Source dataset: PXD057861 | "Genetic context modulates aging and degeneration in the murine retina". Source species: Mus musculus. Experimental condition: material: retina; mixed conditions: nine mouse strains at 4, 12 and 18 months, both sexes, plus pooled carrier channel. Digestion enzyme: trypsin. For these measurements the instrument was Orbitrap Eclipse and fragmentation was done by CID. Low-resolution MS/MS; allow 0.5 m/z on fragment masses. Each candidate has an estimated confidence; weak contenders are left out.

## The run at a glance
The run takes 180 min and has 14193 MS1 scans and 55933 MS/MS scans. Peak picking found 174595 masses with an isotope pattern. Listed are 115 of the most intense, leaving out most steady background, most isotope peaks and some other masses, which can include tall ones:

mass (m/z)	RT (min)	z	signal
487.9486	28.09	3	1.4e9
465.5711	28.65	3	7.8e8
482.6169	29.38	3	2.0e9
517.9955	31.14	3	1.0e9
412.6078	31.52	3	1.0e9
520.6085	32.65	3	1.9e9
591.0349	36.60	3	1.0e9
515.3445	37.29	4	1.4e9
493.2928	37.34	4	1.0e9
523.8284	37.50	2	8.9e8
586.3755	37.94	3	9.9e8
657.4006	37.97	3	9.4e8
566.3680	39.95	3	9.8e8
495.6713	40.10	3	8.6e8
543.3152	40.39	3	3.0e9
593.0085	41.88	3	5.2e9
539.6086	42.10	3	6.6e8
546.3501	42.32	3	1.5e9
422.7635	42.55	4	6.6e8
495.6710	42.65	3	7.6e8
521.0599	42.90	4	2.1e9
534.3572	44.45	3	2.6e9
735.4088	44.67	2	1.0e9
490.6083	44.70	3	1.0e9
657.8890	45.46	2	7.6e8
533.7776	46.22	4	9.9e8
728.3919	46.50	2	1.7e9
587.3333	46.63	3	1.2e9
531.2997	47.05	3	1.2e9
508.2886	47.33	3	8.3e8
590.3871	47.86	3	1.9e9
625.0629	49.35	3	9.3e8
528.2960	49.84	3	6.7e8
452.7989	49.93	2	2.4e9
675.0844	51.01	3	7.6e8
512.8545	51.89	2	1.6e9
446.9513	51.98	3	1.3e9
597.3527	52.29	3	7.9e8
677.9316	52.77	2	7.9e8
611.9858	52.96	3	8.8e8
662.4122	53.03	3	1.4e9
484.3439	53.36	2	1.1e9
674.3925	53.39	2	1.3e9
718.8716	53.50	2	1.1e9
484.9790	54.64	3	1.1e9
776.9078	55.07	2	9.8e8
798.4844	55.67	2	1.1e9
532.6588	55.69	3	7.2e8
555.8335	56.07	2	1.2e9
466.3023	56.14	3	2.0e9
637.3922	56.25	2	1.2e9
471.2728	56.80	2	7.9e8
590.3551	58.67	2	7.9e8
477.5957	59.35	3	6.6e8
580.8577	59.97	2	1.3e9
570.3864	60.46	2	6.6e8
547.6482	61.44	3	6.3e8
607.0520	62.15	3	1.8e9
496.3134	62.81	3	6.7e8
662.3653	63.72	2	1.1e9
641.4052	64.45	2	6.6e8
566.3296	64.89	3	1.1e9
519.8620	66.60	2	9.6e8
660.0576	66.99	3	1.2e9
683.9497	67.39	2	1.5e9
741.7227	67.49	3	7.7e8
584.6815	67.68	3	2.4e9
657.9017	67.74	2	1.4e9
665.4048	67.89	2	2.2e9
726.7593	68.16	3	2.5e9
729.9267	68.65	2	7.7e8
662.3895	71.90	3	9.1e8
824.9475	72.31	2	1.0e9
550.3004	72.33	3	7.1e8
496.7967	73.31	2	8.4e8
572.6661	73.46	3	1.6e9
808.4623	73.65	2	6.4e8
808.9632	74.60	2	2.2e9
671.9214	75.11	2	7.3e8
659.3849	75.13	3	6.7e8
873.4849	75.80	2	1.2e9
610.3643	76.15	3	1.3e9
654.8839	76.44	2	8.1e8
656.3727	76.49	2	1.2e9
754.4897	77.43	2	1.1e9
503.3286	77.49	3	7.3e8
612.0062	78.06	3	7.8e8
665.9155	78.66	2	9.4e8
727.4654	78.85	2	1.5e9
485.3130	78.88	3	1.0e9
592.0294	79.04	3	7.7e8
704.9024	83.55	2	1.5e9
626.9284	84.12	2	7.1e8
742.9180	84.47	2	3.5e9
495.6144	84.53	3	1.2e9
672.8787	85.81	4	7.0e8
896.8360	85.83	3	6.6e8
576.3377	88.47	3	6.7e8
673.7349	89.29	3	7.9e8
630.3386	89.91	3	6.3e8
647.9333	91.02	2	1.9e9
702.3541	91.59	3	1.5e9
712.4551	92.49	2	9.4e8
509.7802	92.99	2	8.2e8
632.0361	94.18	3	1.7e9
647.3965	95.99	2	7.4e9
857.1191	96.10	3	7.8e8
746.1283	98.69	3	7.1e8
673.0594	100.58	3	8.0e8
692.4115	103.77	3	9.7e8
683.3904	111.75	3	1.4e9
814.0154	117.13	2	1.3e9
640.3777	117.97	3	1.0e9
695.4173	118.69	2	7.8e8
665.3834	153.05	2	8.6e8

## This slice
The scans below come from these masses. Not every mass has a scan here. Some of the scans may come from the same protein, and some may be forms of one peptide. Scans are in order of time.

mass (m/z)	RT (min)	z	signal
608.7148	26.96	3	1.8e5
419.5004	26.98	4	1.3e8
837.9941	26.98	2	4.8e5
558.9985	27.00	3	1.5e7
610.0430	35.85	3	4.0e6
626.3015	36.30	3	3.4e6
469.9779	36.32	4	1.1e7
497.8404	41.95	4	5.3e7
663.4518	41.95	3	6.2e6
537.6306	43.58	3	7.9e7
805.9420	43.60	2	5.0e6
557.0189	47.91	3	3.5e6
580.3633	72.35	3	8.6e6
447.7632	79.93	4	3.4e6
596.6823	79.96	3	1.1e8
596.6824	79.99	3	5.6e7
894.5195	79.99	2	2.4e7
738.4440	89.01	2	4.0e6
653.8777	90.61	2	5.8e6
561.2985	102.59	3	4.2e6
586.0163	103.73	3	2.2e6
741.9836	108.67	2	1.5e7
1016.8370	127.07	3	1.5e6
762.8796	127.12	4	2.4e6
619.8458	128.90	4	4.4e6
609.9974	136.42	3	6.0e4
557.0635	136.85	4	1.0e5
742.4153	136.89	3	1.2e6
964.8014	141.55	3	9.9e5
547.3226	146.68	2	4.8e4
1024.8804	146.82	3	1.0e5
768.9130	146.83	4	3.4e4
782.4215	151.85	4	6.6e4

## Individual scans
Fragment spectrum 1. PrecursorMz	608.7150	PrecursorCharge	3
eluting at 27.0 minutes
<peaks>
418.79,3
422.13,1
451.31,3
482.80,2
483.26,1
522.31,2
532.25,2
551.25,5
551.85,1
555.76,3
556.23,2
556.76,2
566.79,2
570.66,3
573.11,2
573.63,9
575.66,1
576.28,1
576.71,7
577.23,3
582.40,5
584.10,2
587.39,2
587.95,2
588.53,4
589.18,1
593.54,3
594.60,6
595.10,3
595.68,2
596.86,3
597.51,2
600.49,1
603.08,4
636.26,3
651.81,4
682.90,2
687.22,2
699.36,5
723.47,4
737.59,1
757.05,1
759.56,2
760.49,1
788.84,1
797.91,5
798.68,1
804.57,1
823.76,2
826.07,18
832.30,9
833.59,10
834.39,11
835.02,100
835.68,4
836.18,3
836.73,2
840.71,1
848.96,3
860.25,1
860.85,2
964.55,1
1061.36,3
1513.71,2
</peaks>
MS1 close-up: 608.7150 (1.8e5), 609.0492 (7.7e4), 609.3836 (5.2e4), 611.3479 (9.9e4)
Shortlist:
1. [+304.2071]-K[+304.2071]VQHSNAK[+304.2071] | 0.90
Peak labels: {"y1 +K[+304.2071]": 451.31, "y3 +NA": 636.26, "y4 +S": 723.47, "b2++ +[+304.2071]-K[+304.2071]V": 418.79, "b4++ +QH": 551.25, "b5++ +S": 595.10, "b6++ +N": 651.81}

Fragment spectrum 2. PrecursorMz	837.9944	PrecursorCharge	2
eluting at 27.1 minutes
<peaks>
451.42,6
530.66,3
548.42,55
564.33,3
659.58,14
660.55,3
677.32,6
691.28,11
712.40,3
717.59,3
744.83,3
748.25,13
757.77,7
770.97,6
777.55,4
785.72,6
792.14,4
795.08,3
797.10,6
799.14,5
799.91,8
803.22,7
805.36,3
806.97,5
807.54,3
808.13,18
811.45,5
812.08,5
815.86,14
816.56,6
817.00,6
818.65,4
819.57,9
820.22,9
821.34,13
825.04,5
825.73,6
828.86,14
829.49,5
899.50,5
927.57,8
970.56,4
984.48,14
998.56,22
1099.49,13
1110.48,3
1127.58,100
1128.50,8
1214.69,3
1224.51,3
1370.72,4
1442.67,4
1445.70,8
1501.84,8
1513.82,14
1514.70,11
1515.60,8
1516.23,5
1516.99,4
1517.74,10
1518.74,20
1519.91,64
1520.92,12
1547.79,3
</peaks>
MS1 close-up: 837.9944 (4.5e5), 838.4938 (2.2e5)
Shortlist:
1. [+304.2071]-RTEHVAEPK[+304.2071] | 0.99
Peak labels: {"y1 +K[+304.2071]": 451.42, "y2 +P": 548.42, "y3 +E": 677.32, "y4 +A": 748.25, "y6 +HV": 984.48, "y8 +TE": 1214.69, "b3 +[+304.2071]-RTE": 691.28, "b5 +HV": 927.57, "b6 +A": 998.56, "b7 +E": 1127.58, "b8 +P": 1224.51, "b4-NH3": 811.45, "b7-NH3": 1110.48, "a5": 899.50, "a6": 970.56, "prec-H2O++": 828.86, "b7 13C": 1128.50}

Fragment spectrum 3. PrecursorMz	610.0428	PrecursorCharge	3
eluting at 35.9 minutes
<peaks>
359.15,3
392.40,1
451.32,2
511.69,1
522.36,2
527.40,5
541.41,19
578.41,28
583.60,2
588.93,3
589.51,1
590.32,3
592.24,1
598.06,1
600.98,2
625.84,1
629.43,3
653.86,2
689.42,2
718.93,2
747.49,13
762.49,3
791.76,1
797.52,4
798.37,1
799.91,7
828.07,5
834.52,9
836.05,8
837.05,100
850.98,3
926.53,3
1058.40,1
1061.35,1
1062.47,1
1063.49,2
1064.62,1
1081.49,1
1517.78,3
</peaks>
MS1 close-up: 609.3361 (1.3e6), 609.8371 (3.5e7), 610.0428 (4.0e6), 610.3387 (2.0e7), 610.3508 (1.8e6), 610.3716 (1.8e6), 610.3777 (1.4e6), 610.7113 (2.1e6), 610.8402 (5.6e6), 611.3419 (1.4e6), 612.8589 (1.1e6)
Shortlist:
1. [+304.2071]-SGEAK[+304.2071]PQAK[+304.2071] | 0.99
Peak labels: {"y1 +K[+304.2071]": 451.32, "y4 +PQA": 747.49, "y8++": 718.93, "b3 +[+304.2071]-SGE": 578.41, "b5++ +AK[+304.2071]": 541.41, "b8++ +PQA": 689.42}

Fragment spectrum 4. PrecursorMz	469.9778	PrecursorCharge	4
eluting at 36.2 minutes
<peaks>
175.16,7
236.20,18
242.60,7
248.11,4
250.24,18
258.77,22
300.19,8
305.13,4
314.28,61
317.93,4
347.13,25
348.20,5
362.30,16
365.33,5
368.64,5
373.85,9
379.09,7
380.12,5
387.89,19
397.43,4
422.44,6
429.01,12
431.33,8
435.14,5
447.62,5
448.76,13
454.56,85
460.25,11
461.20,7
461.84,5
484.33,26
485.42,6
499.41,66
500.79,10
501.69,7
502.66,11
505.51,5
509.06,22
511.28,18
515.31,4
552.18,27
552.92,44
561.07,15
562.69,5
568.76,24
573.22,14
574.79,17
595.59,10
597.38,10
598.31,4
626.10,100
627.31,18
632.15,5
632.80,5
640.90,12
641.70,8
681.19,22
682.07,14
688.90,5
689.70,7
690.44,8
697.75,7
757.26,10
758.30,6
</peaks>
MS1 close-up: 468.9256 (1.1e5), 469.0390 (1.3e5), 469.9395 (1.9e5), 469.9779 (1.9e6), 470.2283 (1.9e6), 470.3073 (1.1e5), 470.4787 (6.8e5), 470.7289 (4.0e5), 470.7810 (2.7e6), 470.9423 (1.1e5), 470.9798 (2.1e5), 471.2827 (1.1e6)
Shortlist:
1. [+304.2071]-GHQFSC[+57.0215]VC[+57.0215]LHGDR | 0.99
Peak labels: {"y1 +R": 175.16, "y3 +GD": 347.13, "y4 +H": 484.33, "y5 +L": 597.38, "y7++ +VC[+57.0215]": 429.01, "y8++ +C[+57.0215]": 509.06, "y10++ +FS": 626.10, "b1 +[+304.2071]-G": 362.30, "b2 +H": 499.41, "b2++": 250.24, "b3++ +Q": 314.28, "b4++ +F": 387.89, "b7++ +SC[+57.0215]V": 561.07, "b8++ +C[+57.0215]": 640.90, "b6++ or b10+++": 511.28, "y4 13C": 485.42, "y5 13C": 598.31}

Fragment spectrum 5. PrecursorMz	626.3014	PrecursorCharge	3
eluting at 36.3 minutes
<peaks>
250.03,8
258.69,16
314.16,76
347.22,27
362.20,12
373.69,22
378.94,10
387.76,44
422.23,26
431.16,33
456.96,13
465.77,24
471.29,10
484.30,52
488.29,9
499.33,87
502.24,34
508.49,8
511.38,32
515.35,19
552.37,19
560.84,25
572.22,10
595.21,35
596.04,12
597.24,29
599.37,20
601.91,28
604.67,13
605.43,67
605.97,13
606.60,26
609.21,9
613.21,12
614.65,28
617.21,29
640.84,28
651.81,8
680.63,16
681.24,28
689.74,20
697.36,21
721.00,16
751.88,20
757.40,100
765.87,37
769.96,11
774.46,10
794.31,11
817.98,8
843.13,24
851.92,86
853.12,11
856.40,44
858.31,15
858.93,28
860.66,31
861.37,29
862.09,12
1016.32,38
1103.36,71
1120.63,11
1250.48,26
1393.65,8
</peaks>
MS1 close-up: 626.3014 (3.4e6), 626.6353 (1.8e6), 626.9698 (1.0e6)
The same neutral mass as scan 4, at another charge and at about the same time. Recurring here: that scan's b2, b3++, b4++, b7++, b8++, y3, y4 and y5.
Shortlist:
1. [+304.2071]-GHQFSC[+57.0215]VC[+57.0215]LHGDR | 0.99
Peak labels: {"y3 +GDR": 347.22, "y4 +H": 484.30, "y5 +L": 597.24, "y6 +C[+57.0215]": 757.40, "y7 +V": 856.40, "y8 +C[+57.0215]": 1016.32, "y9 +S": 1103.36, "y10 +F": 1250.48, "y11++ +Q": 689.74, "b1 +[+304.2071]-G": 362.20, "b2 +H": 499.33, "b3++ +Q": 314.16, "b4 +F": 774.46, "b4++": 387.76, "b5 +S": 861.37, "b5++": 431.16, "b6++ +C[+57.0215]": 511.38, "b7 +V": 1120.63, "b7++": 560.84, "b8++ +C[+57.0215]": 640.84, "b9 +L": 1393.65, "b9++": 697.36, "b10++ +H": 765.87, "b11++ +G": 794.31, "b12++ +D": 851.92, "b6-H2O++": 502.24, "a2": 471.29, "a3": 599.37}

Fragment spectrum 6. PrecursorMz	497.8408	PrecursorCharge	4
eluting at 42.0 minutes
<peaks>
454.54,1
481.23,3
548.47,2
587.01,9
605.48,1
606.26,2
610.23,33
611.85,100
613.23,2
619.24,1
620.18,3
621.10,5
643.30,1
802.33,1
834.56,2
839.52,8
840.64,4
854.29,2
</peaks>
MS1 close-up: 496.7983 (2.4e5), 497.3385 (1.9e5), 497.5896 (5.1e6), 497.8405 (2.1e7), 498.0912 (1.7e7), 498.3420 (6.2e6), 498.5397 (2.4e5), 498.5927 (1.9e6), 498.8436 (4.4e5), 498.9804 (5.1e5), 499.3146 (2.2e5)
Shortlist:
1. [+304.2071]-AK[+304.2071]VTK[+304.2071]PK[+304.2071] | 0.90
Peak labels: {"y2 +PK[+304.2071]": 548.47, "b5+++": 481.23}

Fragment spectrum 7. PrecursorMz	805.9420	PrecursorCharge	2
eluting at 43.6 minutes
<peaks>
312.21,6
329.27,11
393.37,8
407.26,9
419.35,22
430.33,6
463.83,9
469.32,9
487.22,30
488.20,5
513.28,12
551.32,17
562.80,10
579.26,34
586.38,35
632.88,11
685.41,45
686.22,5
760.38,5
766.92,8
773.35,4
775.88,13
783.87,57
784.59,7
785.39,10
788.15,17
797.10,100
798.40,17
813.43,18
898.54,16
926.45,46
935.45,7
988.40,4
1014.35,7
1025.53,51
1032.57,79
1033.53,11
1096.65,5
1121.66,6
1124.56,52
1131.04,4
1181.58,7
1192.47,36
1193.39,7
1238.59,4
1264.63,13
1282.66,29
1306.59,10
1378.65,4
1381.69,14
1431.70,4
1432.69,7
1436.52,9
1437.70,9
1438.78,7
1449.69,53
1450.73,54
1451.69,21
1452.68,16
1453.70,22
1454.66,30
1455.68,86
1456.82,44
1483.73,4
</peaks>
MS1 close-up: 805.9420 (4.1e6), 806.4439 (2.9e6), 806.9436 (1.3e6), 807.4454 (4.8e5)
Shortlist:
1. [+304.2071]-NC[+57.0215]PHIVVGTPGR | 0.99
Peak labels: {"y3 +PGR": 329.27, "y4 +T": 430.33, "y5 +G": 487.22, "y6 +V": 586.38, "y7 +V": 685.41, "y8 +I": 798.40, "y9 +H": 935.45, "y10 +P": 1032.57, "y11 +C[+57.0215]": 1192.47, "b1 +[+304.2071]-N": 419.35, "b2 +C[+57.0215]": 579.26, "b4 +PH": 813.43, "b5 +I": 926.45, "b6 +V": 1025.53, "b6++": 513.28, "b7 +V": 1124.56, "b7++": 562.80, "b8 +G": 1181.58, "b9 +T": 1282.66, "y3-NH3": 312.21, "y5-H2O": 469.32, "b9-H2O": 1264.63, "a2": 551.32, "a4": 785.39, "a5": 898.54, "a7": 1096.65, "prec-H2O++": 797.10, "y5 13C": 488.20, "y7 13C": 686.22, "y10 13C": 1033.53, "y11 13C": 1193.39}

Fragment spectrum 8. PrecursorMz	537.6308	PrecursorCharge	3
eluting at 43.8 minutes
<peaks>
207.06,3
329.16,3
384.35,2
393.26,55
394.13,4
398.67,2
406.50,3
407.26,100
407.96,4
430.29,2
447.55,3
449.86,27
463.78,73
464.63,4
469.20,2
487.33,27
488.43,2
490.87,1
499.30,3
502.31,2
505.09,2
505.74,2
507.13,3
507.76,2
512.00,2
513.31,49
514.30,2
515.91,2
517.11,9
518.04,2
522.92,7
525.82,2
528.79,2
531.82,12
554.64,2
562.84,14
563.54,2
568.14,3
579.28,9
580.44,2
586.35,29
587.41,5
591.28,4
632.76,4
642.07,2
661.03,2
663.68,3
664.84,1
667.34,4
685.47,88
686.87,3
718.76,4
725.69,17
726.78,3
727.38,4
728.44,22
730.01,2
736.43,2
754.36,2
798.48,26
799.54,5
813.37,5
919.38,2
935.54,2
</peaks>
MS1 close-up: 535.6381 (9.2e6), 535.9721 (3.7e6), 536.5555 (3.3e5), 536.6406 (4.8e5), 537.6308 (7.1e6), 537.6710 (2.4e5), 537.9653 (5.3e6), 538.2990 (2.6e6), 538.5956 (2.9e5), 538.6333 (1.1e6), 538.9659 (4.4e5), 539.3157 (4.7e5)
The same neutral mass as scan 7, at another charge and at about the same time. The peaks in common include scan 7's b7++, y3, y4, y5, y6, y7, y8 and y9.
Shortlist:
1. [+304.2071]-NC[+57.0215]PHIVVGTPGR | 0.99
Peak labels: {"y3 +PGR": 329.16, "y4 +T": 430.29, "y5 +G": 487.33, "y6 +V": 586.35, "y7 +V": 685.47, "y8 +I": 798.48, "y9 +H": 935.54, "y10++ +P": 517.11, "b2 +[+304.2071]-NC[+57.0215]": 579.28, "b4 +PH": 813.37, "b4++": 407.26, "b5++ +I": 463.78, "b6++ +V": 513.31, "b7++ +V": 562.84, "b8++ +G": 591.28, "prec-H2O+++": 531.82, "y5 13C": 488.43, "b2 13C": 580.44, "y6 13C": 587.41, "y8 13C": 799.54}

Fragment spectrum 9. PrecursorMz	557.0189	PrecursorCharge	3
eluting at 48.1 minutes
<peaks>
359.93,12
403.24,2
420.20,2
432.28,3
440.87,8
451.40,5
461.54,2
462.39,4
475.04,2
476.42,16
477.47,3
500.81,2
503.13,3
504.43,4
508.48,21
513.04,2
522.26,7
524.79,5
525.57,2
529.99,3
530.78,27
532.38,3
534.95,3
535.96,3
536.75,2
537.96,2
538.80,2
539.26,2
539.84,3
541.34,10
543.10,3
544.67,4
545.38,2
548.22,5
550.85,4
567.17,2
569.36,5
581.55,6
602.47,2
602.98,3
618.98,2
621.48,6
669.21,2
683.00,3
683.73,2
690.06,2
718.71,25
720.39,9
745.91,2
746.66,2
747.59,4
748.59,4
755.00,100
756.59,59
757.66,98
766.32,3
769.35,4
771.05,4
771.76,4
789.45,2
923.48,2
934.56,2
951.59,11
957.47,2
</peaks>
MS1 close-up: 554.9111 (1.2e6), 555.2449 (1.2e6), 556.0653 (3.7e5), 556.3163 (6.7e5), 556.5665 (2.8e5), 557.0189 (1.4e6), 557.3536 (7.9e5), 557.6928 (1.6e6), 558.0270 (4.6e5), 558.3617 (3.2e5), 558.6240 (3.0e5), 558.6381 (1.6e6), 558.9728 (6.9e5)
Shortlist:
1. [+304.2071]-RAPPGPAPLGK[+304.2071] | 0.99
Peak labels: {"y1 +K[+304.2071]": 451.40, "y2 +G": 508.48, "y3 +L": 621.48, "y4 +P": 718.71, "y4++": 359.93, "b2 +[+304.2071]-RA": 532.38, "b6++": 440.87, "b7 +A": 951.59, "b7++": 476.42, "b9++ +PL": 581.55, "a2": 504.43}

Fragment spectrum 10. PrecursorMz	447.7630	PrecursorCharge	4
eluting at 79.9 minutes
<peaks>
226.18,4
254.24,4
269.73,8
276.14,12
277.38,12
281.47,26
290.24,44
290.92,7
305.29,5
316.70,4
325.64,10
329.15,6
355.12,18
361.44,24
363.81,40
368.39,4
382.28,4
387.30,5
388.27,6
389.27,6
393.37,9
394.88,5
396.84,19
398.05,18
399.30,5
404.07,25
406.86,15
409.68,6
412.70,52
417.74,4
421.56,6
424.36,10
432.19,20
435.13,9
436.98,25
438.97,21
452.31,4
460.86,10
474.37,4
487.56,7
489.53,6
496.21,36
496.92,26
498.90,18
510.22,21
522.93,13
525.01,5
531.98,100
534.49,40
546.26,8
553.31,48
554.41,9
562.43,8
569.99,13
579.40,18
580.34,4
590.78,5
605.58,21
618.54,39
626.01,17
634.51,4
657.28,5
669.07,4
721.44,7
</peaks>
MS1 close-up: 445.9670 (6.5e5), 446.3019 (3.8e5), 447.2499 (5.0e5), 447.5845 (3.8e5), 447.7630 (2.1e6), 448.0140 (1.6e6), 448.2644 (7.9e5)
Shortlist:
1. [+304.2071]-FTPAAQAAFQK[+304.2071] | 0.99
Peak labels: {"y2 +QK[+304.2071]": 579.40, "y2++": 290.24, "y3++ +F": 363.81, "y5++ +AA": 435.13, "y6++ +Q": 498.90, "y7++ +A": 534.49, "y8++ +A": 569.99, "y9++ +P": 618.54, "b1 +[+304.2071]-F": 452.31, "b2 +T": 553.31, "b4 +PA": 721.44, "b5++ +A": 396.84, "b6++ +Q": 460.86, "b7++ +A": 496.21, "b8++ +A": 531.98, "b9++ +F": 605.58, "b8-H2O++": 522.93, "a1": 424.36, "b2 13C": 554.41, "y2 13C": 580.34}

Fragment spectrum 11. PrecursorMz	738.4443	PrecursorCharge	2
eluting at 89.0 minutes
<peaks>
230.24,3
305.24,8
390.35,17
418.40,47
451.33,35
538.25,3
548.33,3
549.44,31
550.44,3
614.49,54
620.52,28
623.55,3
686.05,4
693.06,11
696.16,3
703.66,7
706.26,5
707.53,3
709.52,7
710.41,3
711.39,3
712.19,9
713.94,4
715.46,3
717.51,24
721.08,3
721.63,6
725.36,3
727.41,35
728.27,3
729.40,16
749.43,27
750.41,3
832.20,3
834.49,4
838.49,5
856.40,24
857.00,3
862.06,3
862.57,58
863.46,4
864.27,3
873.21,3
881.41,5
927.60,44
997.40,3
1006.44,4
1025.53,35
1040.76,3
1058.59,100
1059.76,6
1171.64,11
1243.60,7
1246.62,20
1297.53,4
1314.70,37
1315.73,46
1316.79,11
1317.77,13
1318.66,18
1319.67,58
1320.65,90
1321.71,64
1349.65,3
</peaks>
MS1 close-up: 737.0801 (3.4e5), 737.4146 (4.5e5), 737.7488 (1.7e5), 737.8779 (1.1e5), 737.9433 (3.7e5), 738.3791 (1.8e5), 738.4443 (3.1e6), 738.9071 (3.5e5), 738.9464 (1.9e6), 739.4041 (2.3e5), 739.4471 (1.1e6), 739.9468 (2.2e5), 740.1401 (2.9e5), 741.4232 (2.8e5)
Shortlist:
1. [+304.2071]-MALEIYK[+304.2071] | 0.70
2. [+304.2071]-MLAEIYK[+304.2071] | 0.25
These differ by one swap of neighbours.
Peak labels for the first candidate: {"y1 +K[+304.2071]": 451.33, "y2 +Y": 614.49, "y3 +I": 727.41, "y4 +E": 856.40, "y6 +AL": 1040.76, "b3 +[+304.2071]-MAL": 620.52, "b4 +E": 749.43, "b5 +I": 862.57, "b6 +Y": 1025.53, "y3-H2O": 709.52, "y4-H2O": 838.49, "a5": 834.49, "prec-H2O++": 729.40, "y3 13C": 728.27, "b4 13C": 750.41, "b5 13C": 863.46}

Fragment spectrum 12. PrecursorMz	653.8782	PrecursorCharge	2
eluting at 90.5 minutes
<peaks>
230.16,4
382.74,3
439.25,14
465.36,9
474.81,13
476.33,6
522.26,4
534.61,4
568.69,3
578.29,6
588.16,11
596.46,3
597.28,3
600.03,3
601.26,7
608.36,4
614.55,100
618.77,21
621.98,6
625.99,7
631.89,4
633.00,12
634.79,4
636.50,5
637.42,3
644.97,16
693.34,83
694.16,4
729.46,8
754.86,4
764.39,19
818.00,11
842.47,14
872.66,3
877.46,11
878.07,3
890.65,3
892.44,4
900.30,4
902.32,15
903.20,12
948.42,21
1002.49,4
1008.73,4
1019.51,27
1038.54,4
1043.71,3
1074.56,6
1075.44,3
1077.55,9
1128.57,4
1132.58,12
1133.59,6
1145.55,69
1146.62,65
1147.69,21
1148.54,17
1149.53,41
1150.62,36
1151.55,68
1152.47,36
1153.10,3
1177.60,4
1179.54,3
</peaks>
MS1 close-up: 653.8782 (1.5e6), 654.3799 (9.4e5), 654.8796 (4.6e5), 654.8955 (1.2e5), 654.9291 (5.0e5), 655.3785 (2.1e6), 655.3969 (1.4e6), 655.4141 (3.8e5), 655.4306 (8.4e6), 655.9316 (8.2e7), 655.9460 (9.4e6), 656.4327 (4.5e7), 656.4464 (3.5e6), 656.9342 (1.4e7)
Shortlist:
1. [+304.2071]-C[+57.0215]LDALAALR | 0.99
Peak labels: {"y6": 614.55, "y7 +D": 729.46, "y8 +L": 842.47, "b1 +[+304.2071]-C[+57.0215]": 465.36, "b2 +L": 578.29, "b3 +D": 693.34, "b4 +A": 764.39, "b5 +L": 877.46, "b6 +A": 948.42, "b7 +A": 1019.51, "b8 +L": 1132.58, "prec-H2O++": 644.97, "b3 13C": 694.16, "b8 13C": 1133.59}

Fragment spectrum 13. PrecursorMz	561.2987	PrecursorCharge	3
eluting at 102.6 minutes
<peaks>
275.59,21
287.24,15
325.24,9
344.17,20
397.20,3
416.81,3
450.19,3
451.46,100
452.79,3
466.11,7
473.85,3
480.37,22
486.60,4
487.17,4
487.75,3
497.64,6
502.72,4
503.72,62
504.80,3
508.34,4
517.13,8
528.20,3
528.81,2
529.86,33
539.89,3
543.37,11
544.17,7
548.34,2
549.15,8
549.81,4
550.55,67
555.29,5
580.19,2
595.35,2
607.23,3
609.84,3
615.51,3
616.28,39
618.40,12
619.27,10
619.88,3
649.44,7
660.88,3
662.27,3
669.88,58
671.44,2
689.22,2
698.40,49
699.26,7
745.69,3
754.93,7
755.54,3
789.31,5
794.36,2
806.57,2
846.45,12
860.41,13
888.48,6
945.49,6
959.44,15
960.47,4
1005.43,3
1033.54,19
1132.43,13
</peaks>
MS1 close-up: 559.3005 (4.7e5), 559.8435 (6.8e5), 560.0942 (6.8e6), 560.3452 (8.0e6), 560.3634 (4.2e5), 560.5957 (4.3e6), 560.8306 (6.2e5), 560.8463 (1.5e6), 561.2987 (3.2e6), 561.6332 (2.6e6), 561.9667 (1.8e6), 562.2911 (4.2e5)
Shortlist:
1. [+42.0106]-MLGPEGGEGYVVK[+304.2071] | 0.99
Peak labels: {"y1 +K[+304.2071]": 451.46, "y2 +V": 550.55, "y3 +V": 649.44, "y3++": 325.24, "y10++": 669.88, "y11++ +G": 698.40, "b2 +[+42.0106]-ML": 287.24, "b3 +G": 344.17, "b10": 1033.54, "b10++": 517.13, "b11 +V": 1132.43, "b12++ +V": 616.28}

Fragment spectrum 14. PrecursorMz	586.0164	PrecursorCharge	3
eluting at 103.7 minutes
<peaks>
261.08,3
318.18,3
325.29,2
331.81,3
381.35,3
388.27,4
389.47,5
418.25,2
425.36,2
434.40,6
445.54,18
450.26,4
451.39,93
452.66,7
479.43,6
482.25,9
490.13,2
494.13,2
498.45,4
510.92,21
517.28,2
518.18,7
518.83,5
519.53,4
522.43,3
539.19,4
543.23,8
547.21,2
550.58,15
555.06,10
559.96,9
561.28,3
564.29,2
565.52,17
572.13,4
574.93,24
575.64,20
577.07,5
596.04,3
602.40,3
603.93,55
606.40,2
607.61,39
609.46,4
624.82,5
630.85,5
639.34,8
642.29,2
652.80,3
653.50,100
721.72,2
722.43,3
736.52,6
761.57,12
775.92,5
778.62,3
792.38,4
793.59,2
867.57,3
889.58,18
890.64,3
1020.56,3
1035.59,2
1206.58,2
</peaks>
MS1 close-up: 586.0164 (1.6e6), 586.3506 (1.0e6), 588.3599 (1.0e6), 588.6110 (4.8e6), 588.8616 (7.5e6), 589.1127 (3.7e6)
Shortlist:
1. [+304.2071]-LFPVQMEGVK[+304.2071] | 0.99
Peak labels: {"y1 +K[+304.2071]": 451.39, "y2 +V": 550.58, "y3 +G": 607.61, "y4 +E": 736.52, "y5 +M": 867.57, "y6++ +Q": 498.45, "b2 +[+304.2071]-LF": 565.52, "b4 +PV": 761.57, "b5 +Q": 889.58, "b5++": 445.54, "b6++ +M": 510.92, "b7++ +E": 575.64, "b8++ +G": 603.93, "b9++ +V": 653.50, "b5 13C": 890.64}

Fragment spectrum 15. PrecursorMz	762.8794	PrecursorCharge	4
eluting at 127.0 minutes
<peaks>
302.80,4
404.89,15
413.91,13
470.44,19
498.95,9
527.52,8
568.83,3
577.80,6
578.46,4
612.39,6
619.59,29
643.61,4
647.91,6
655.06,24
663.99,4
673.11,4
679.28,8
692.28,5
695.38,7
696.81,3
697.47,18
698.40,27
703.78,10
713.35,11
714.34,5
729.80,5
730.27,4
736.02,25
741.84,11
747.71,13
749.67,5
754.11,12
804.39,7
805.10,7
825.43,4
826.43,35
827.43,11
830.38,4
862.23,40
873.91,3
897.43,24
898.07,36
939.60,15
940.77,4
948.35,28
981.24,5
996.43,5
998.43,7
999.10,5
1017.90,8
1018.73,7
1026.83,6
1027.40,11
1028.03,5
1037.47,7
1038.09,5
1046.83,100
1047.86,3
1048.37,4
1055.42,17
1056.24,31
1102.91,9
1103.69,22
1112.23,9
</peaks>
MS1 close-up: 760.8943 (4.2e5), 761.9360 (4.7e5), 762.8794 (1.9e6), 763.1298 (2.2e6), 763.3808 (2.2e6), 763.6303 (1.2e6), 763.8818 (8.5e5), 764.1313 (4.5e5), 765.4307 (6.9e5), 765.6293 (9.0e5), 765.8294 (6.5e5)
Shortlist:
1. [+304.2071]-FC[+57.0215]TLLGGTTADAMC[+57.0215]PILEFEADRR | 0.90
Peak labels: {"y13++": 804.39, "y14++ +D": 862.23, "y15++ +A": 897.43, "y16++ +T": 948.35, "y18++ +GT": 1027.40, "y20++ +LG": 1112.23, "y20+++": 741.84, "b2 +[+304.2071]-FC[+57.0215]": 612.39, "b3 +T": 713.35, "b4 +L": 826.43, "b4++": 413.91, "b5 +L": 939.60, "b5++": 470.44, "b6 +G": 996.43, "b6++": 498.95, "b3-H2O": 695.38, "b3 13C": 714.34, "b4 13C": 827.43, "b5 13C": 940.77}

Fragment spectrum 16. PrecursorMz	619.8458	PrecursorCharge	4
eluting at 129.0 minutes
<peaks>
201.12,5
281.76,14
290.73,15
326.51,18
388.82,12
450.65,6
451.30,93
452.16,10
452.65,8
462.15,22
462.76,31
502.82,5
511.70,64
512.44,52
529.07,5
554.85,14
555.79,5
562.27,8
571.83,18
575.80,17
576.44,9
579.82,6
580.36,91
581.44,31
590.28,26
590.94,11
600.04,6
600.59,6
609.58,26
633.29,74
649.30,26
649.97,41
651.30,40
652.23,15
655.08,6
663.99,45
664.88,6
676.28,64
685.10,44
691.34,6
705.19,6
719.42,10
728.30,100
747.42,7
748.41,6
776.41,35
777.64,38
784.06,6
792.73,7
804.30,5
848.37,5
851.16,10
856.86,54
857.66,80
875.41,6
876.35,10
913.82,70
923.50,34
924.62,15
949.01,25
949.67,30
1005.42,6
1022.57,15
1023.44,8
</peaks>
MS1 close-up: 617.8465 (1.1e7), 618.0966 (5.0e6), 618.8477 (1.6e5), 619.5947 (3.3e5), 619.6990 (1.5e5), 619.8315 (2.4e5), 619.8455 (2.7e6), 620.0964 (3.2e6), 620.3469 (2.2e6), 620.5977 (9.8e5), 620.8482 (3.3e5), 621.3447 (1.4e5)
Shortlist:
1. [+304.2071]-ITGEAFVQFASQELAEK[+304.2071] | 0.99
Peak labels: {"y1 +K[+304.2071]": 451.30, "y2 +E": 580.36, "y2++": 290.73, "y3 +A": 651.30, "y7++": 554.85, "y8++ +A": 590.28, "y9++ +F": 663.99, "y11++ +VQ": 777.64, "y12++ +F": 851.16, "b3 +[+304.2071]-ITG": 576.44, "b5 +EA": 776.41, "b5++": 388.82, "b6 +F": 923.50, "b7 +V": 1022.57, "b8++ +Q": 575.80, "b9++ +F": 649.30, "b10++ +A": 685.10, "b13++ +SQE": 856.86, "b14++ +L": 913.82, "b15++ +A": 949.01, "y2-H2O": 562.27, "y4-NH3": 747.42, "y5-H2O": 875.41, "b11++ or y10++": 728.30, "y1 13C": 452.16, "y2 13C": 581.44, "y3 13C": 652.23, "b6 13C": 924.62, "b7 13C": 1023.44}

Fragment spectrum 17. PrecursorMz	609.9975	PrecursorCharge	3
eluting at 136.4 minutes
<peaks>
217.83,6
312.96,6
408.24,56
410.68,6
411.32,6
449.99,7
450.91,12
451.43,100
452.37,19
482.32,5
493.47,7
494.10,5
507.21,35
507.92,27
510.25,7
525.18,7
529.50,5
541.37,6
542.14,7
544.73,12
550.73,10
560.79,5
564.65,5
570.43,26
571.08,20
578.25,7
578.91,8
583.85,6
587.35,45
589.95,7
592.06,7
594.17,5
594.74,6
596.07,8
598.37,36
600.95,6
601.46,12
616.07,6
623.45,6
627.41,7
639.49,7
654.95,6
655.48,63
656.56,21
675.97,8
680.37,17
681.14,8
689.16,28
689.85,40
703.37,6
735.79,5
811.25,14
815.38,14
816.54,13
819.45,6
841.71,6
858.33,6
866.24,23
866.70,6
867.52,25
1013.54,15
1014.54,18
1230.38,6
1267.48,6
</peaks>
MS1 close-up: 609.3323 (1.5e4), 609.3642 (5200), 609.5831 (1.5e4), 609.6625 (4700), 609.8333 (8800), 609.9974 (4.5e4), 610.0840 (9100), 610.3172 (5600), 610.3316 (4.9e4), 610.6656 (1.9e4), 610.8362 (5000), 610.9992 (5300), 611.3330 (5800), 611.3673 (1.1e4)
Shortlist:
1. [+304.2071]-FIDWFC[+57.0215]GFK[+304.2071] | 0.99
Peak labels: {"y1 +K[+304.2071]": 451.43, "y2 +F": 598.37, "y3 +G": 655.48, "y4 +C[+57.0215]": 815.38, "y4++": 408.24, "b3 +[+304.2071]-FID": 680.37, "b4 +W": 866.24, "b5 +F": 1013.54, "b5++": 507.21, "b6++ +C[+57.0215]": 587.35, "b7++ +G": 616.07, "b6-H2O++": 578.25, "y8++ or b8++": 689.16, "y3 13C": 656.56}

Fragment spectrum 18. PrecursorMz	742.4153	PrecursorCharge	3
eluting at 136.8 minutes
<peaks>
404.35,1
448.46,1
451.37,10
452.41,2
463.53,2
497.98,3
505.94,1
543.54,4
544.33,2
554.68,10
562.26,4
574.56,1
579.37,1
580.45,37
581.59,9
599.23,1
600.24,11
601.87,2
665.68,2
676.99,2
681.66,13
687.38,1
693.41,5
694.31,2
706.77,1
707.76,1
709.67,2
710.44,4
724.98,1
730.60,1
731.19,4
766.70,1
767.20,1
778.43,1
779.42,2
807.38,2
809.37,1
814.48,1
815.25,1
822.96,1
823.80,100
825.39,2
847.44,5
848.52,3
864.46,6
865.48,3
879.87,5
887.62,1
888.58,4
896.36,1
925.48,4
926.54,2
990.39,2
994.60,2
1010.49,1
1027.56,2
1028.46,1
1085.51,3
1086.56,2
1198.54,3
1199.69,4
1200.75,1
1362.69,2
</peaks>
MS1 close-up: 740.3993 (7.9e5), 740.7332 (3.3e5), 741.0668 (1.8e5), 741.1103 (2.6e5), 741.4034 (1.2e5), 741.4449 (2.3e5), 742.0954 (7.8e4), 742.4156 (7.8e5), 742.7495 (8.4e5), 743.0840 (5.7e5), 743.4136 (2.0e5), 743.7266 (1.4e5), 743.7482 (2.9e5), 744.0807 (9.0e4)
Shortlist:
1. [+304.2071]-VFNLFC[+57.0215]LYGNIEK[+304.2071] | 0.99
Peak labels: {"y1 +K[+304.2071]": 451.37, "y2 +E": 580.45, "y3 +I": 693.41, "y4 +N": 807.38, "y5 +G": 864.46, "y6 +Y": 1027.56, "b5": 925.48, "b6 +C[+57.0215]": 1085.51, "b6++": 543.54, "b7 +L": 1198.54, "b7++": 600.24, "b8++ +Y": 681.66, "b11++ +GNI": 823.80, "y5-NH3": 847.44, "y1 13C": 452.41, "y2 13C": 581.59, "y3 13C": 694.31, "y5-NH3 13C": 848.52, "y5 13C": 865.48, "b5 13C": 926.54, "y6 13C": 1028.46, "b6 13C": 1086.56}

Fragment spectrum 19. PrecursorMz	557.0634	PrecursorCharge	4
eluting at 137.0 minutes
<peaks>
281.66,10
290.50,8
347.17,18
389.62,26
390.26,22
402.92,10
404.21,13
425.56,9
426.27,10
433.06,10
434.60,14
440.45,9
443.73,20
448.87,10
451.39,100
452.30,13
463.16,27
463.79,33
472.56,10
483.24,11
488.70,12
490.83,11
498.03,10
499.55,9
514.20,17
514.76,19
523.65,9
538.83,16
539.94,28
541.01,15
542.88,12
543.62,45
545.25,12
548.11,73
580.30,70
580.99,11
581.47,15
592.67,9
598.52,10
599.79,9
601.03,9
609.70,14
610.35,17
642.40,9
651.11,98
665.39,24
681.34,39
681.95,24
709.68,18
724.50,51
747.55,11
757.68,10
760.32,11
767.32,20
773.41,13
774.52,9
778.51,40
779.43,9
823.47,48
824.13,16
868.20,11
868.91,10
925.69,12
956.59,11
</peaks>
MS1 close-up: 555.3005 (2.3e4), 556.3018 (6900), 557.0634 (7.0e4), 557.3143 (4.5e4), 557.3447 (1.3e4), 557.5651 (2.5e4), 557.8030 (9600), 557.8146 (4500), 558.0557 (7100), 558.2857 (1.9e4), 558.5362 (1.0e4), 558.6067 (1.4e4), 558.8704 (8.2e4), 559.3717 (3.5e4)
Same neutral mass as scan 18, in a different charge state and at about the same time. Shared peaks include scan 18's b5, b6++, b7++, b8++, b11++, y1 and y2.
Shortlist:
1. [+304.2071]-VFNLFC[+57.0215]LYGNIEK[+304.2071] | 0.99
Peak labels: {"y1 +K[+304.2071]": 451.39, "y2 +E": 580.30, "y8++": 651.11, "y9++ +F": 724.50, "b1 +[+304.2071]-V": 404.21, "b3 +FN": 665.39, "b4 +L": 778.51, "b5 +F": 925.69, "b6++ +C[+57.0215]": 543.62, "b7++ +L": 599.79, "b8++ +Y": 681.34, "b11++ +GNI": 823.47, "y1 13C": 452.30, "b4 13C": 779.43}

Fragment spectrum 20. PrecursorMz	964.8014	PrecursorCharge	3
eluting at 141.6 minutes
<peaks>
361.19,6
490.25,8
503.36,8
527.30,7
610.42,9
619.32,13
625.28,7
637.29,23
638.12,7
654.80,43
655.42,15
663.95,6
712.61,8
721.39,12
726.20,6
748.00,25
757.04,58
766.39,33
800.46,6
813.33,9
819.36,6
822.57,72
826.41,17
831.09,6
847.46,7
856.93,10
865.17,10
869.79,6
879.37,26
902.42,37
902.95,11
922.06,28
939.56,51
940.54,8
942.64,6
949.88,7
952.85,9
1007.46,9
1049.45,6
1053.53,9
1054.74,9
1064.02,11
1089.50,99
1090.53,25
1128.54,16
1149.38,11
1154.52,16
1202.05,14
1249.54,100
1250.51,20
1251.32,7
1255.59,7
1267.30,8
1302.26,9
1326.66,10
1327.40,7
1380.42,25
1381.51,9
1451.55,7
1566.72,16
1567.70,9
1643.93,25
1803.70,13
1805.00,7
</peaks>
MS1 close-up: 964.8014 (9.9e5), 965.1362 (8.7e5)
Relative to scan 15, the neutral mass is about 156.11 Da lighter. Shared peaks include that scan's b4 and b5. Shifted by that mass, divided by the ion's charge: that scan's y13++ to 726.20 (y12++ here), y15++ to 819.36 (y14++ here).
Shortlist:
1. [+304.2071]-FC[+57.0215]TLLGGTTADAMC[+57.0215]PILEFEADR | 0.99
Peak labels: {"y3 +ADR": 361.19, "y4 +E": 490.25, "y5 +F": 637.29, "y6 +E": 766.39, "y7 +L": 879.37, "y9 +PI": 1089.50, "y10 +C[+57.0215]": 1249.54, "y10++": 625.28, "y11 +M": 1380.42, "y12 +A": 1451.55, "y12++": 726.20, "y13 +D": 1566.72, "y14++ +A": 819.36, "y15++ +T": 869.79, "b4": 826.41, "b5 +L": 939.56, "b7 +GG": 1053.53, "b7++": 527.30, "b8 +T": 1154.52, "b9 +T": 1255.59, "b10 +A": 1326.66, "b10++": 663.95, "b11++ +D": 721.39, "b12++ +A": 757.04, "b13 +M": 1643.93, "b13++": 822.57, "b14 +C[+57.0215]": 1803.70, "b14++": 902.42, "b16++ +PI": 1007.46, "b17++ +L": 1064.02, "b18++ +E": 1128.54, "b19++ +F": 1202.05, "b21++ +EA": 1302.26, "y5-H2O": 619.32, "b11-H2O++": 712.61, "b12-H2O++": 748.00, "b13-H2O++": 813.33, "y5 13C": 638.12, "b5 13C": 940.54, "y10 13C": 1250.51, "y11 13C": 1381.51, "y13 13C": 1567.70}

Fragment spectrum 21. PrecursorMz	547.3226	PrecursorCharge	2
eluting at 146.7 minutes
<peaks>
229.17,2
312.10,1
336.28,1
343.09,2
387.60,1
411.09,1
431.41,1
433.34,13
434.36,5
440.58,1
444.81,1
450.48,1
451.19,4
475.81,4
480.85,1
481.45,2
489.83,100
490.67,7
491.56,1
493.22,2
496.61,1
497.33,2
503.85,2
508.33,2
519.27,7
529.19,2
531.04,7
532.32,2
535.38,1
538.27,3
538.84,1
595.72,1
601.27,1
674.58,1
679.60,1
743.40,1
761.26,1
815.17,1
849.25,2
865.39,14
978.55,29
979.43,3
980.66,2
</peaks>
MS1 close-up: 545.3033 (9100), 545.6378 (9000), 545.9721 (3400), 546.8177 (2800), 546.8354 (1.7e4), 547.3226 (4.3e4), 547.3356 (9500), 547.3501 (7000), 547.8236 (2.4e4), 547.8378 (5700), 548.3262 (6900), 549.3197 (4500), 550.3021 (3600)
Shortlist: no reliable match

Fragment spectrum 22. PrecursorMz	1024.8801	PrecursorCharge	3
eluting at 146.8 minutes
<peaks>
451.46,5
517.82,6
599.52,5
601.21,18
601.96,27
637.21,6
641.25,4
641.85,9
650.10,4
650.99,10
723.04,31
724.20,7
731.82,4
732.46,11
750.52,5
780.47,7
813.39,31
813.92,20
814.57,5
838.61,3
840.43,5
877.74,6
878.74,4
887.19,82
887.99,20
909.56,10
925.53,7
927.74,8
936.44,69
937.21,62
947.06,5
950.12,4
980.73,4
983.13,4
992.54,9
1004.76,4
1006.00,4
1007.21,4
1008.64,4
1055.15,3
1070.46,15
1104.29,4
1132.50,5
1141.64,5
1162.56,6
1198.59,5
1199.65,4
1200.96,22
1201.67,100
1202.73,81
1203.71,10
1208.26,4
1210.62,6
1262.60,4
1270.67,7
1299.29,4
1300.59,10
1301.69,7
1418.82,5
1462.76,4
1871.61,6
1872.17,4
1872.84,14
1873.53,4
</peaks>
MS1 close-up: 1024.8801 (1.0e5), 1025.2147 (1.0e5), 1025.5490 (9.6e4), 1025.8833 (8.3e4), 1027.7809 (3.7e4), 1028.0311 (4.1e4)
Shortlist:
1. [+304.2071]-ASTDLQDYTYYFVPAPWLSVK[+304.2071] | 0.99
Peak labels: {"y3 +SVK[+304.2071]": 637.21, "y4 +L": 750.52, "y5 +W": 936.44, "y8 +PAP": 1201.67, "y8++": 601.21, "y9 +V": 1300.59, "y9++": 650.99, "b8": 1198.59, "b10 +TY": 1462.76, "b10++": 731.82, "b11++ +Y": 813.39, "b13 +FV": 1871.61, "b10-H2O++": 723.04, "b12++ or y12++": 887.19, "b8 13C": 1199.65, "y8 13C": 1202.73, "y9 13C": 1301.69}

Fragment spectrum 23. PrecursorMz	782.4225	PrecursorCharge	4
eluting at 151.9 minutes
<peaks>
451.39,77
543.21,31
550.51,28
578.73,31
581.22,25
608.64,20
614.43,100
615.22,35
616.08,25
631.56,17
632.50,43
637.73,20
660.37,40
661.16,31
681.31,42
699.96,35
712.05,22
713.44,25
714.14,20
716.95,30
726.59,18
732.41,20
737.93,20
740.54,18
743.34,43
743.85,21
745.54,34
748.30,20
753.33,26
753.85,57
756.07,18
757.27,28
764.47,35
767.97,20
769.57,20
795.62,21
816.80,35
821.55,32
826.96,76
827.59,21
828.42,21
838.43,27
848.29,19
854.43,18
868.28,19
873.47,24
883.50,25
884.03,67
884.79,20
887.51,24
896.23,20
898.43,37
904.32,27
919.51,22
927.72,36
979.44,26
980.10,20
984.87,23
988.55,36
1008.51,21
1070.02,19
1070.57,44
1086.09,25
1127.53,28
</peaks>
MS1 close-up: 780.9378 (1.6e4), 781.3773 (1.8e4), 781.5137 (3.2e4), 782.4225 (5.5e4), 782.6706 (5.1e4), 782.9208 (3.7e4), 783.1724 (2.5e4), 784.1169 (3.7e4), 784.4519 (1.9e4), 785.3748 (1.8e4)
Shortlist:
1. [+304.2071]-TLLLQDPAYWFLSDESSLEYK[+304.2071] | 0.99
Peak labels: {"y1 +K[+304.2071]": 451.39, "y2 +Y": 614.43, "y3 +E": 743.34, "y10++": 737.93, "y15++": 1070.02, "y16++ +D": 1127.53, "b3 +[+304.2071]-TLL": 632.50, "b4 +L": 745.54, "b6 +QD": 988.55, "b10++": 753.85, "b11++ +F": 826.96, "b12++ +L": 883.50}

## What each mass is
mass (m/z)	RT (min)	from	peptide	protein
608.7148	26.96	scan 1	[+304.2071]-K[+304.2071]VQHSNAK[+304.2071]	Ap2a1 (or a close relative)
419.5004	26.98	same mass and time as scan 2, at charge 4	[+304.2071]-RTEHVAEPK[+304.2071]	Mgarp
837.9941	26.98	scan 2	[+304.2071]-RTEHVAEPK[+304.2071]	Mgarp
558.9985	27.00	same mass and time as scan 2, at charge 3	[+304.2071]-RTEHVAEPK[+304.2071]	Mgarp
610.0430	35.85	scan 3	[+304.2071]-SGEAK[+304.2071]PQAK[+304.2071]	H1-2
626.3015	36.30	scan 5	[+304.2071]-GHQFSC[+57.0215]VC[+57.0215]LHGDR	Ddx1
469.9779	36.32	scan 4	[+304.2071]-GHQFSC[+57.0215]VC[+57.0215]LHGDR	Ddx1
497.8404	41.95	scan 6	[+304.2071]-AK[+304.2071]VTK[+304.2071]PK[+304.2071]	H1-2 (or a close relative)
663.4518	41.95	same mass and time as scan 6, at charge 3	[+304.2071]-AK[+304.2071]VTK[+304.2071]PK[+304.2071]	H1-2 (or a close relative)
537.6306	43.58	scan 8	[+304.2071]-NC[+57.0215]PHIVVGTPGR	Ddx39b
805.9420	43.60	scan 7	[+304.2071]-NC[+57.0215]PHIVVGTPGR	Ddx39b
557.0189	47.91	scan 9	[+304.2071]-RAPPGPAPLGK[+304.2071]	Mgarp
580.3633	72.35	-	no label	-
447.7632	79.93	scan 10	[+304.2071]-FTPAAQAAFQK[+304.2071]	Hbb-b1 (or a close relative)
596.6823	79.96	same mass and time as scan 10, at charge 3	[+304.2071]-FTPAAQAAFQK[+304.2071]	Hbb-b1 (or a close relative)
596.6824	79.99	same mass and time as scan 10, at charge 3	[+304.2071]-FTPAAQAAFQK[+304.2071]	Hbb-b1 (or a close relative)
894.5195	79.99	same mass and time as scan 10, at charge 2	[+304.2071]-FTPAAQAAFQK[+304.2071]	Hbb-b1 (or a close relative)
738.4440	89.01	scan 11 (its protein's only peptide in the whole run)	[+304.2071]-MALEIYK[+304.2071] (uncertain)	C4bpa, if the peptide is right (rests on one peptide)
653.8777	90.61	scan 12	[+304.2071]-C[+57.0215]LDALAALR	Zfr
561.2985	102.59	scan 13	[+42.0106]-MLGPEGGEGYVVK[+304.2071]	Hnrnpf
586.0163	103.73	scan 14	[+304.2071]-LFPVQMEGVK[+304.2071]	Tomm40
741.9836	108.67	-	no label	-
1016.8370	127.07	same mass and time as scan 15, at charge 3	[+304.2071]-FC[+57.0215]TLLGGTTADAMC[+57.0215]PILEFEADRR	Atp6v0d1
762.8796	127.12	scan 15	[+304.2071]-FC[+57.0215]TLLGGTTADAMC[+57.0215]PILEFEADRR	Atp6v0d1
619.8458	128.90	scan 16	[+304.2071]-ITGEAFVQFASQELAEK[+304.2071]	Hnrnpf
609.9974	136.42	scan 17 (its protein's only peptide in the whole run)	[+304.2071]-FIDWFC[+57.0215]GFK[+304.2071]	Slc5a3 (rests on one peptide)
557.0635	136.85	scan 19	[+304.2071]-VFNLFC[+57.0215]LYGNIEK[+304.2071]	Hnrnpll
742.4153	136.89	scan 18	[+304.2071]-VFNLFC[+57.0215]LYGNIEK[+304.2071]	Hnrnpll
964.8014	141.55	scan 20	[+304.2071]-FC[+57.0215]TLLGGTTADAMC[+57.0215]PILEFEADR	Atp6v0d1
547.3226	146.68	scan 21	no label	-
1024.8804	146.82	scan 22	[+304.2071]-ASTDLQDYTYYFVPAPWLSVK[+304.2071]	Ap2a1 (or a close relative)
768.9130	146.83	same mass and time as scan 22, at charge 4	[+304.2071]-ASTDLQDYTYYFVPAPWLSVK[+304.2071]	Ap2a1 (or a close relative)
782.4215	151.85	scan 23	[+304.2071]-TLLLQDPAYWFLSDESSLEYK[+304.2071]	Sugp2

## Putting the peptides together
- Scans 1 and 22: 2 peptides of AP-2 complex subunit alpha-1 (Ap2a1, P17426). These scans cover residues 240-260 and 299-306 of its 977 residues. Each could also come from a close relative.
- Scans 2 and 9: 2 peptides of Protein MGARP (Mgarp, Q8VI64). These scans cover residues 16-26 and 74-82 of its 283 residues.
- Scans 3 and 6: 2 peptides of Histone H1.2 (H1-2, P15864). These scans cover residues 113-121 and 177-183 of its 212 residues. 1 of the peptides could also come from a close relative.
- Scans 13 and 16: 2 peptides of Heterogeneous nuclear ribonucleoprotein F (Hnrnpf, Q9Z2X1). These scans cover residues 2-14 and 151-167 of its 415 residues.
- Scans 15 and 20: 2 peptides of V-type proton ATPase subunit d 1 (Atp6v0d1, P51863). These scans cover residues 196-219 of its 351 residues.